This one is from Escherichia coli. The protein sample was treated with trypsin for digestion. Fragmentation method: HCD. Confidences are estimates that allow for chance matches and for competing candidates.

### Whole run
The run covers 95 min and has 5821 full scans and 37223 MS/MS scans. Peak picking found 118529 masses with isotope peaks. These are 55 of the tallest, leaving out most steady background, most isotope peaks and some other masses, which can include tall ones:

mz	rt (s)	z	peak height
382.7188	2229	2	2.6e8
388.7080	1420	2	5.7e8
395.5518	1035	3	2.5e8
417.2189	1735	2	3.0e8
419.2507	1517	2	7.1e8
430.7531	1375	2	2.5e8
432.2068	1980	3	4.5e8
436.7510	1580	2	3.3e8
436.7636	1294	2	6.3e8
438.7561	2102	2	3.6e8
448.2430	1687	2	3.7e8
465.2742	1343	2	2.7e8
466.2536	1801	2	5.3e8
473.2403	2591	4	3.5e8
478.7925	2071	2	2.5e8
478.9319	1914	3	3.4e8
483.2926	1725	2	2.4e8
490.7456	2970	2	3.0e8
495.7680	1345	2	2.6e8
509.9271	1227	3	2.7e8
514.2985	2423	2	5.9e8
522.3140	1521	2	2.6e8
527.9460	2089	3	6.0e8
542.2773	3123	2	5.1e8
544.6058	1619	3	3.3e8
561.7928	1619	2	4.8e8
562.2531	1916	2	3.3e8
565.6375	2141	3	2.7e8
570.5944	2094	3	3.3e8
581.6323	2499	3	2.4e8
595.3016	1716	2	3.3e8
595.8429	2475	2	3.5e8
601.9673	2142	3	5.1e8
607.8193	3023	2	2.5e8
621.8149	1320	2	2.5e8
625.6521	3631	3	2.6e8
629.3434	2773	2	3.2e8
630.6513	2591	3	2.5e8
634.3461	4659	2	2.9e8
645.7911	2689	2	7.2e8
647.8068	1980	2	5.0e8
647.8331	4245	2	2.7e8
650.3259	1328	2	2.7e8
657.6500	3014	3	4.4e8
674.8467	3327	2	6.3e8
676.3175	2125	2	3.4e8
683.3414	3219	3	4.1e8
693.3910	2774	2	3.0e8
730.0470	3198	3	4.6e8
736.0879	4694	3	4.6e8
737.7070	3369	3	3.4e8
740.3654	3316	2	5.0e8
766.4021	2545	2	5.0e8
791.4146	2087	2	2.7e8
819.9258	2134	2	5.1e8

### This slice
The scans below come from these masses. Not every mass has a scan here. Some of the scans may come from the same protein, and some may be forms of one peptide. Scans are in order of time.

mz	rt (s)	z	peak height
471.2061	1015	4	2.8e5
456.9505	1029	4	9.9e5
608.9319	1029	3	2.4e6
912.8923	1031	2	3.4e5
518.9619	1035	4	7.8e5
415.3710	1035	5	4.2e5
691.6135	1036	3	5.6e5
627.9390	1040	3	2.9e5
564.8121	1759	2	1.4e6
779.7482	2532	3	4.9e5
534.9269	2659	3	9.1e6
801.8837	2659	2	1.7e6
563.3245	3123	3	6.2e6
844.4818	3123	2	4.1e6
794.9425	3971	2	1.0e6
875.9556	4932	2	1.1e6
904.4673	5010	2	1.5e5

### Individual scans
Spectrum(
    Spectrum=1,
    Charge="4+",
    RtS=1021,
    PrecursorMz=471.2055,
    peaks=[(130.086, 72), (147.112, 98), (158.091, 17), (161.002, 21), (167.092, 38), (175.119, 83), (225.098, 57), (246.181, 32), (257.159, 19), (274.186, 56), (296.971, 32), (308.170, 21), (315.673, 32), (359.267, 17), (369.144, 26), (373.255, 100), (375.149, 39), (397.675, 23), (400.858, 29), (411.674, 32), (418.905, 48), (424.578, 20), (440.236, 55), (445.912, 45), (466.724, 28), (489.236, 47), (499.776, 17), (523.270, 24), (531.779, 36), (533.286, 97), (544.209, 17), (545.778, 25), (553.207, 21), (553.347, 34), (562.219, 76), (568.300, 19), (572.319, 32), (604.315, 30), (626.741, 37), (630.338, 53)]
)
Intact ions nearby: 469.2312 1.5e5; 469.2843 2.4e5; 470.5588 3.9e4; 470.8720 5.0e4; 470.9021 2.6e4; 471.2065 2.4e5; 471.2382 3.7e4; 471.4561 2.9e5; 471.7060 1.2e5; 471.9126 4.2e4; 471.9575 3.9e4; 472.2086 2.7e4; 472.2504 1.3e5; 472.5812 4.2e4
Rank 1: HSHEHH[Carbamidomethyl]ADDEPC[Carbamidomethyl]VVR, unlikely; or HSHEH[Carbamidomethyl]HADDEPC[Carbamidomethyl]VVR, unlikely; or HSH[Carbamidomethyl]EHHADDEPC[Carbamidomethyl]VVR, unlikely; or [Carbamidomethyl]-HSHEHHADDEPC[Carbamidomethyl]VVR, unlikely
Too few site-determining ions to place the modification firmly.
From: Glutamate--tRNA ligase (gltX, Q8XBN2), if the peptide is right
Fragments explained for the leading candidate: 175.12 y(1); 274.19 y(2); 373.26 y(3); 533.29 y(4); 630.34 y(5); 315.67 y(5)++; 225.10 b(2); 411.67 b(6)++; 562.22 b(9)++; 375.15 b(9)+++; 626.74 b(10)++; 158.09 y(1)-NH3; 257.16 y(2)-NH3; 553.21 b(9)-H2O++

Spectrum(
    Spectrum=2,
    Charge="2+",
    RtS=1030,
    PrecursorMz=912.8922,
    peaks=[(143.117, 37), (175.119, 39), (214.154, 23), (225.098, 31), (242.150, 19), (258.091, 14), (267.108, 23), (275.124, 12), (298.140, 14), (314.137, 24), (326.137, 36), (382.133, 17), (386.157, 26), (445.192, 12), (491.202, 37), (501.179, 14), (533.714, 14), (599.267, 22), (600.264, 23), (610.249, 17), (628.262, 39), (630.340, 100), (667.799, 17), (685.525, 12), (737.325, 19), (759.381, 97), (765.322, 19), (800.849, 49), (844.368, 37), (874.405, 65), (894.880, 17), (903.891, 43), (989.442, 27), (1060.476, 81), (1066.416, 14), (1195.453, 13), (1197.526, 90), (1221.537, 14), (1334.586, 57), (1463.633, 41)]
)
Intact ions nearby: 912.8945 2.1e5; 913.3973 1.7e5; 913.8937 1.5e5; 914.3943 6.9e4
Rank 1: HSHEHHADDEPC[Carbamidomethyl]VVR, confident
From: Glutamate--tRNA ligase (gltX, Q8XBN2)
Peaks accounted for: 175.12 y(1); 630.34 y(5); 759.38 y(6); 874.41 y(7); 989.44 y(8); 1060.48 y(9); 1197.53 y(10); 599.27 y(10)++; 1334.59 y(11); 667.80 y(11)++; 1463.63 y(12); 800.85 y(13)++; 844.37 y(14)++; 225.10 b(2); 491.20 b(4); 628.26 b(5); 765.32 b(6); 1066.42 b(9); 533.71 b(9)++; 1195.45 b(10); 610.25 b(5)-H2O; 600.26 a(5); 737.33 a(6); 903.89 prec-H2O++; 258.09 int PC[Carbamidomethyl]; 267.11 int HE; 275.12 int HH

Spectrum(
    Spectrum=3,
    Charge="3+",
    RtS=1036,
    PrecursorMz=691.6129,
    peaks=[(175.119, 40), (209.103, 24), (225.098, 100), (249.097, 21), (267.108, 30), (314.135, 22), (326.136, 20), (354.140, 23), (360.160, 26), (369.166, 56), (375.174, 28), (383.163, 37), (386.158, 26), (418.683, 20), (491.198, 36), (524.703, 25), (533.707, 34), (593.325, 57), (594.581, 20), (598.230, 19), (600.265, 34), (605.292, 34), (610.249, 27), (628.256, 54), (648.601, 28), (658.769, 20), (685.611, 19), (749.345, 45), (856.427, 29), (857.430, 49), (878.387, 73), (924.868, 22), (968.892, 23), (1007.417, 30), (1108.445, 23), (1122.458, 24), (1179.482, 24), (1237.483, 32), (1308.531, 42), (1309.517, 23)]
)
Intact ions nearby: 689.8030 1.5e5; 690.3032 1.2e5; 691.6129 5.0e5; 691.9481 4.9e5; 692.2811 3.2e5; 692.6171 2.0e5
Against scan 2, this peptide measures about 248.05 Da heavier. Shared peaks include scan 2's b(2), b(4), b(5), b(9)++ and y(1). Shifted by that mass: scan 2's y(5) to 878.39, y(6) to 1007.42, y(7) to 1122.46, y(8) to 1237.48, y(9) to 1308.53.
Rank 1: HSHEHHADDEPC[Glutathione]VVR, probable
From: Glutamate--tRNA ligase (gltX, Q8XBN2)
Peaks accounted for: 175.12 y(1); 878.39 y(5); 1007.42 y(6); 1122.46 y(7); 1237.48 y(8); 1308.53 y(9); 924.87 y(13)++; 225.10 b(2); 491.20 b(4); 628.26 b(5); 383.16 b(6)++; 418.68 b(7)++; 533.71 b(9)++; 598.23 b(10)++; 610.25 b(5)-H2O; 524.70 b(9)-H2O++; 600.27 a(5); 685.61 prec-H2O+++; 209.10 int HA; 249.10 int HE-H2O; 267.11 int HE; 354.14 int SHE

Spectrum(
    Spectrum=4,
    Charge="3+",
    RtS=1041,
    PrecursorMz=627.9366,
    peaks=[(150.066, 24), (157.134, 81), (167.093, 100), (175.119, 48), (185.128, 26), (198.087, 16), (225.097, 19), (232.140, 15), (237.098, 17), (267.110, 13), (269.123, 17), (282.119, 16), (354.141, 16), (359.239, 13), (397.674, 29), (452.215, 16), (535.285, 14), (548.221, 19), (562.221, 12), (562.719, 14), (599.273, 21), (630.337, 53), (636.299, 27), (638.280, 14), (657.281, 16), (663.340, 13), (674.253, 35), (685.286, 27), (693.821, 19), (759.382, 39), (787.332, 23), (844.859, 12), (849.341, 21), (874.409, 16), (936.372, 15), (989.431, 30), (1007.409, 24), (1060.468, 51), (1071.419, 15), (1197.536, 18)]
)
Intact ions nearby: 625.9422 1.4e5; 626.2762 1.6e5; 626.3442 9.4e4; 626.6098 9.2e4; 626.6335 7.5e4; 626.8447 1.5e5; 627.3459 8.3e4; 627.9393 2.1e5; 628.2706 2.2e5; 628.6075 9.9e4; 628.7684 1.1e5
Rank 1: [Carbamidomethyl]-HSHEHHADDEPC[Carbamidomethyl]VVR, unlikely; or H[Carbamidomethyl]SHEHHADDEPC[Carbamidomethyl]VVR, unlikely; or HSH[Carbamidomethyl]EHHADDEPC[Carbamidomethyl]VVR, unlikely
Too few site-determining ions to place the modification firmly.
From: Glutamate--tRNA ligase (gltX, Q8XBN2), if the peptide is right
Fragments explained for the leading candidate: 175.12 y(1); 630.34 y(5); 759.38 y(6); 874.41 y(7); 989.43 y(8); 1060.47 y(9); 1197.54 y(10); 599.27 y(10)++; 282.12 b(2); 548.22 b(4); 685.29 b(5); 562.22 b(9)++; 167.09 a(1); 657.28 a(5); 225.10 int SH; 267.11 int HE; 354.14 int SHE; 562.72 b(9)++ isotope

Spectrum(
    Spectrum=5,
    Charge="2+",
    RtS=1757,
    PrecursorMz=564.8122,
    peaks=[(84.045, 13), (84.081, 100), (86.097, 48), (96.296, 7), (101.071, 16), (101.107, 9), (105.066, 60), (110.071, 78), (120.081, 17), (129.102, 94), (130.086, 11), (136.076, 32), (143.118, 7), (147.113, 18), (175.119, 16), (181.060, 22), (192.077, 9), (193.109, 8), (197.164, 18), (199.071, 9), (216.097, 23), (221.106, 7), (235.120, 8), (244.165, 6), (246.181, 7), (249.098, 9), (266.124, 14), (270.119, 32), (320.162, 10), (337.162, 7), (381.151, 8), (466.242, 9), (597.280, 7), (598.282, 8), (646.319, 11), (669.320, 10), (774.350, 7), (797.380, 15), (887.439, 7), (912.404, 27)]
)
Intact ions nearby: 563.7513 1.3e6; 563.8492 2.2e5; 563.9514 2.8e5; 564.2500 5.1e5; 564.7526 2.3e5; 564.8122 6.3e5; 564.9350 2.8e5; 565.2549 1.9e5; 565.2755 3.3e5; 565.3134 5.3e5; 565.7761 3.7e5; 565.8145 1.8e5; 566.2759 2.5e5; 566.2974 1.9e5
Rank 1: KLLSAFAQHN, probable
From: Isopentenyl-diphosphate Delta-isomerase (idi, Q8XD58)
Peaks accounted for: 270.12 y(2); 774.35 y(7); 887.44 y(8); 381.15 y(3)-NH3; 101.11 a(1); 337.16 int AQH; 84.05 immonium Q-NH3; 84.08 immonium K-NH3; 86.10 immonium L/I; 101.07 immonium Q; 110.07 immonium H; 120.08 immonium F

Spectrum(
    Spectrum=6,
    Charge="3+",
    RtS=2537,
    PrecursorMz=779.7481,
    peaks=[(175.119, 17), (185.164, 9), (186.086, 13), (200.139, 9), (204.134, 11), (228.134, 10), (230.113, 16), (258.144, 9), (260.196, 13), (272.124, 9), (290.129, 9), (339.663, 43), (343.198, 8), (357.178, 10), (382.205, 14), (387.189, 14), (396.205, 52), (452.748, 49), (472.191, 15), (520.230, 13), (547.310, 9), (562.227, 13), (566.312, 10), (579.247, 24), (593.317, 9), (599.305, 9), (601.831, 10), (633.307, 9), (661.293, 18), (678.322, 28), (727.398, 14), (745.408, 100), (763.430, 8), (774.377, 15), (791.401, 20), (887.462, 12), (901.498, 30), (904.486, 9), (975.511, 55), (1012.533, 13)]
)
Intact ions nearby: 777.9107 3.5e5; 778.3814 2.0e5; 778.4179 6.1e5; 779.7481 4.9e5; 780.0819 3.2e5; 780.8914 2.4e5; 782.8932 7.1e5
Rank 1: [Acetyl]-M[Oxidation]QTEHVILLNAQGVPTGTLEK, possible
From: Isopentenyl-diphosphate Delta-isomerase (idi, Q8XD58), if the peptide is right
Peaks accounted for: 547.31 y(5); 745.41 y(7); 901.50 y(9); 258.14 y(2)-H2O; 727.40 y(7)-H2O; 1012.53 y(10)-NH3; 599.31 y(12)-NH3++; 887.46 b(16)-NH3++; 357.18 int PTGT

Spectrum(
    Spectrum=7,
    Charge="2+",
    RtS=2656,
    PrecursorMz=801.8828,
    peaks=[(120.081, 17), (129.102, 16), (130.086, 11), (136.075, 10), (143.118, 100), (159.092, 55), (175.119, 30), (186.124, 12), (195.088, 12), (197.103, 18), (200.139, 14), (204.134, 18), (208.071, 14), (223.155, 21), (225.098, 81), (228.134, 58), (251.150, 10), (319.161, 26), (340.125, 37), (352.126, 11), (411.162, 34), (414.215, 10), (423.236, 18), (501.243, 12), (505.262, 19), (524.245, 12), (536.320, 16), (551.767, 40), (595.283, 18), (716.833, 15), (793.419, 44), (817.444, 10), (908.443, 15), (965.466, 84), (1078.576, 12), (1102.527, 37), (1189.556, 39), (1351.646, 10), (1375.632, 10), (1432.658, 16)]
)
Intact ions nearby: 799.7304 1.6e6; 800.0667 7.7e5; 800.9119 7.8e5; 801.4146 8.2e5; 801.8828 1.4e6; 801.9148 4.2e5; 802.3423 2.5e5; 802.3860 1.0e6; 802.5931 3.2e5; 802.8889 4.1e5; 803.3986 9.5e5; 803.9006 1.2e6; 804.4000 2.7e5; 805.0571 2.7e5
Rank 1: [Carbamidomethyl]-LGWSHGDQEIFTR, probable
From: Glutamate--tRNA ligase (gltX, Q8XBN2)
Peaks accounted for: 175.12 y(1); 423.24 y(3); 536.32 y(4); 793.42 y(6); 908.44 y(7); 965.47 y(8); 1102.53 y(9); 551.77 y(9)++; 1189.56 y(10); 595.28 y(10)++; 1375.63 y(11); 1432.66 y(12); 716.83 y(12)++; 228.13 b(2); 414.22 b(3); 501.24 b(4); 143.12 a(1); 200.14 a(2); 195.09 int HG; 197.10 int SH-CO; 225.10 int SH; 120.08 immonium F; 159.09 immonium W

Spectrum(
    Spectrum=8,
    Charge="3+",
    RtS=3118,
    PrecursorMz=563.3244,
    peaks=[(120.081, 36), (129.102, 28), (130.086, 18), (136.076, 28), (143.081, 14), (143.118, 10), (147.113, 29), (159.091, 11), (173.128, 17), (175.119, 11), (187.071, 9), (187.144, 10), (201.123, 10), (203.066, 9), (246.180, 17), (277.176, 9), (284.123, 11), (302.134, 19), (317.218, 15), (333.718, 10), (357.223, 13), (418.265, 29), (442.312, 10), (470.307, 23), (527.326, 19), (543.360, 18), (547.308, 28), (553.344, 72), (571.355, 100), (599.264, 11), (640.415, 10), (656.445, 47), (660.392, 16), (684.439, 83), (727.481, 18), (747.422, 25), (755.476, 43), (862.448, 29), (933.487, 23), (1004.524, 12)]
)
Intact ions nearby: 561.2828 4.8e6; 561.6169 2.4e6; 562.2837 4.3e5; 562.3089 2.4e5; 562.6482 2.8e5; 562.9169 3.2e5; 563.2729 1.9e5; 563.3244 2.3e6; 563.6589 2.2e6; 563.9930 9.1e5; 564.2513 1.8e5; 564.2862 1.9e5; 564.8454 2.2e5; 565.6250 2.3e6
Rank 1: RVTITIAADSIETAVK, confident
From: Trigger factor (tig, P0A851)
Peaks accounted for: 147.11 y(1); 246.18 y(2); 317.22 y(3); 418.27 y(4); 547.31 y(5); 660.39 y(6); 747.42 y(7); 862.45 y(8); 933.49 y(9); 1004.52 y(10); 357.22 b(3); 470.31 b(4); 571.36 b(5); 684.44 b(6); 755.48 b(7); 129.10 y(1)-H2O; 130.09 y(1)-NH3; 201.12 y(4)-NH3++; 120.08 b(2)-NH3++; 553.34 b(5)-H2O; 277.18 b(5)-H2O++; 333.72 b(6)-H2O++; 442.31 a(4); 543.36 a(5); 656.45 a(6); 727.48 a(7); 143.08 int AA; 187.07 int AD; 203.07 int DS; 284.12 int ETA-H2O; 302.13 int ETA

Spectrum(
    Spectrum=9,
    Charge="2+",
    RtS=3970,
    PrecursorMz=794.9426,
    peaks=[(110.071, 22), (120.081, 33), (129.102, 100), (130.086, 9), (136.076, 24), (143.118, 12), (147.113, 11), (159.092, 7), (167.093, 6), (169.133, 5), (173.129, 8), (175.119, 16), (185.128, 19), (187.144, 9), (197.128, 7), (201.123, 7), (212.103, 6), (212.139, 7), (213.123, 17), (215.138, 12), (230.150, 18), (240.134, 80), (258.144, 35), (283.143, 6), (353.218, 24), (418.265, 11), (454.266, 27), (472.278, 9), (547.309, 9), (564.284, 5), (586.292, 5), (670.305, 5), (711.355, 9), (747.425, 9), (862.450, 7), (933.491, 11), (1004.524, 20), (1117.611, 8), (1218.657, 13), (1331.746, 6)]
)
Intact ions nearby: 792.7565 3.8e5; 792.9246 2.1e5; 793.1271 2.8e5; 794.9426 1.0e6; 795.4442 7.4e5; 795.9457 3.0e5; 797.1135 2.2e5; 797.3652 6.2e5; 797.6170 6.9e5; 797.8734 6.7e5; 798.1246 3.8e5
Relative to scan 8, the neutral mass is about 99.08 Da lighter. The peaks in common include that scan's y(1), y(4), y(5), y(7), y(8), y(9) and y(10). Moved by the same mass: scan 8's b(3) to 258.14 (b(2) here), b(5) to 472.28 (b(4) here).
Rank 1: [Carbamidomethyl]-VTITIAADSIETAVK, likely
From: Trigger factor (tig, P0A851), if the peptide is right
Peaks accounted for: 147.11 y(1); 418.27 y(4); 547.31 y(5); 747.43 y(7); 862.45 y(8); 933.49 y(9); 1004.52 y(10); 1117.61 y(11); 1218.66 y(12); 1331.75 y(13); 258.14 b(2); 472.28 b(4); 130.09 y(1)-NH3; 240.13 b(2)-H2O; 353.22 b(3)-H2O; 454.27 b(4)-H2O; 129.10 a(1); 230.15 a(2); 173.13 int SI-CO; 185.13 int IA; 187.14 int TI-CO; 197.13 int TI-H2O; 201.12 int SI; 215.14 int TI

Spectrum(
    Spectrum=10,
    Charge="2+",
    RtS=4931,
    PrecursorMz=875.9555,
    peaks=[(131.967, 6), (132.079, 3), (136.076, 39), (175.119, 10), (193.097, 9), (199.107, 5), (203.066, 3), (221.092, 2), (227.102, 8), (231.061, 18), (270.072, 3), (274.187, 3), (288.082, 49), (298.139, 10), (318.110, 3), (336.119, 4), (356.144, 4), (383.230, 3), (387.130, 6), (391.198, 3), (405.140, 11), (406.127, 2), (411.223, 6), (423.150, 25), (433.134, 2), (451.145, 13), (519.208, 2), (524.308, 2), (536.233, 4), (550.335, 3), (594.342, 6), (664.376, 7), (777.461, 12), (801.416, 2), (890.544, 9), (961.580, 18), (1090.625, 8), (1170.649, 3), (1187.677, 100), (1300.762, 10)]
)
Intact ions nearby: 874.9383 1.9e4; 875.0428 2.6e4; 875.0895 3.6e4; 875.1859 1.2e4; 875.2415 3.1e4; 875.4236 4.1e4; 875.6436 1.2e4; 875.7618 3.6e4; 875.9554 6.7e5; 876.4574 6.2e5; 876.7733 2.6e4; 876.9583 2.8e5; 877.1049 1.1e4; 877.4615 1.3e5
Rank 1: DDGYLPEALLNYLVR, confident
From: Glutamate--tRNA ligase (gltX, Q8XBN2)
Peaks accounted for: 175.12 y(1); 274.19 y(2); 550.34 y(4); 664.38 y(5); 777.46 y(6); 890.54 y(7); 961.58 y(8); 1090.63 y(9); 1187.68 y(10); 594.34 y(10)++; 1300.76 y(11); 231.06 b(2); 288.08 b(3); 451.15 b(4); 1170.65 y(10)-NH3; 270.07 b(3)-H2O; 433.13 b(4)-H2O; 203.07 a(2); 423.15 a(4); 193.10 int GY-CO; 199.11 int PE-CO; 221.09 int GY; 227.10 int PE; 298.14 int PEA; 336.12 int DGY; 391.20 int LNY; 411.22 int LPEA; 524.31 int PEALL; 136.08 immonium Y

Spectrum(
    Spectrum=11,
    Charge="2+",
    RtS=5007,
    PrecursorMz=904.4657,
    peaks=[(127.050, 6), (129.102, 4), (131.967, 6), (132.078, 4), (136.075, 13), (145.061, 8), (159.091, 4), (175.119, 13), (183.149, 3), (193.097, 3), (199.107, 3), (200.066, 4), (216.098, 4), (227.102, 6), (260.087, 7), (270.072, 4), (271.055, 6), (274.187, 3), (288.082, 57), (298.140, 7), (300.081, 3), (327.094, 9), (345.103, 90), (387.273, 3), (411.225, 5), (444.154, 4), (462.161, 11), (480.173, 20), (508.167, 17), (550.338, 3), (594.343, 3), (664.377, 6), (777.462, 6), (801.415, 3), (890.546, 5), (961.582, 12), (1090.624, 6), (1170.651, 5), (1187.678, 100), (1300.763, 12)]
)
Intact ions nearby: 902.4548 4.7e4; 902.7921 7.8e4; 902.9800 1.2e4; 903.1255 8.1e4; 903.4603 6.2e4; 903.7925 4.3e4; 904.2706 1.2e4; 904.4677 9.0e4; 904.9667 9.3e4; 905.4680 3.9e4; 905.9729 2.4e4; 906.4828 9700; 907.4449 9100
Relative to scan 10, the neutral mass is about 57.02 Da heavier. Shared peaks include scan 10's y(5), y(6), y(7), y(8), y(9), y(10), y(10)++ and y(11). Shifted by that mass: scan 10's b(2) to 288.08, b(3) to 345.10, b(4) to 508.17.
Rank 1: [Carbamidomethyl]-DDGYLPEALLNYLVR, likely
From: Glutamate--tRNA ligase (gltX, Q8XBN2), if the peptide is right
Peaks accounted for: 175.12 y(1); 274.19 y(2); 387.27 y(3); 550.34 y(4); 664.38 y(5); 777.46 y(6); 890.55 y(7); 961.58 y(8); 1090.62 y(9); 1187.68 y(10); 594.34 y(10)++; 1300.76 y(11); 288.08 b(2); 345.10 b(3); 508.17 b(4); 1170.65 y(10)-NH3; 270.07 b(2)-H2O; 327.09 b(3)-H2O; 145.06 a(1); 260.09 a(2); 480.17 a(4); 199.11 int PE-CO; 227.10 int PE; 298.14 int PEA; 411.23 int LPEA; 136.08 immonium Y

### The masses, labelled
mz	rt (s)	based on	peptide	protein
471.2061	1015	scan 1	HSHEHH[Carbamidomethyl]ADDEPC[Carbamidomethyl]VVR (only a guess)	gltX, if the peptide is right
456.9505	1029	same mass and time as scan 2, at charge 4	HSHEHHADDEPC[Carbamidomethyl]VVR	gltX
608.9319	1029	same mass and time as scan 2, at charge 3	HSHEHHADDEPC[Carbamidomethyl]VVR	gltX
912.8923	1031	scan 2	HSHEHHADDEPC[Carbamidomethyl]VVR	gltX
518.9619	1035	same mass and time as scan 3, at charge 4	HSHEHHADDEPC[Glutathione]VVR	gltX
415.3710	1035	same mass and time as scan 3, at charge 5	HSHEHHADDEPC[Glutathione]VVR	gltX
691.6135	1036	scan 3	HSHEHHADDEPC[Glutathione]VVR	gltX
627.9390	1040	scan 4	[Carbamidomethyl]-HSHEHHADDEPC[Carbamidomethyl]VVR (only a guess)	gltX, if the peptide is right
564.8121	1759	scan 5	KLLSAFAQHN	idi
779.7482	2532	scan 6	[Acetyl]-M[Oxidation]QTEHVILLNAQGVPTGTLEK (uncertain)	idi, if the peptide is right
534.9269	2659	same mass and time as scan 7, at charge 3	[Carbamidomethyl]-LGWSHGDQEIFTR	gltX
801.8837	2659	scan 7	[Carbamidomethyl]-LGWSHGDQEIFTR	gltX
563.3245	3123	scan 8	RVTITIAADSIETAVK	tig
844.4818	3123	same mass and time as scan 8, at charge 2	RVTITIAADSIETAVK	tig
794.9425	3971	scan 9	[Carbamidomethyl]-VTITIAADSIETAVK (uncertain)	tig, if the peptide is right
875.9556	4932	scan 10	DDGYLPEALLNYLVR	gltX
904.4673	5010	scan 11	[Carbamidomethyl]-DDGYLPEALLNYLVR (uncertain)	gltX, if the peptide is right

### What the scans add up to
- Scans 2, 3, 7 and 10: 3 peptides of Glutamate--tRNA ligase (gltX, Q8XBN2). These scans cover residues 127-141 and 252-279 of its 471 residues. Scans 1, 4 and 11 may belong here too.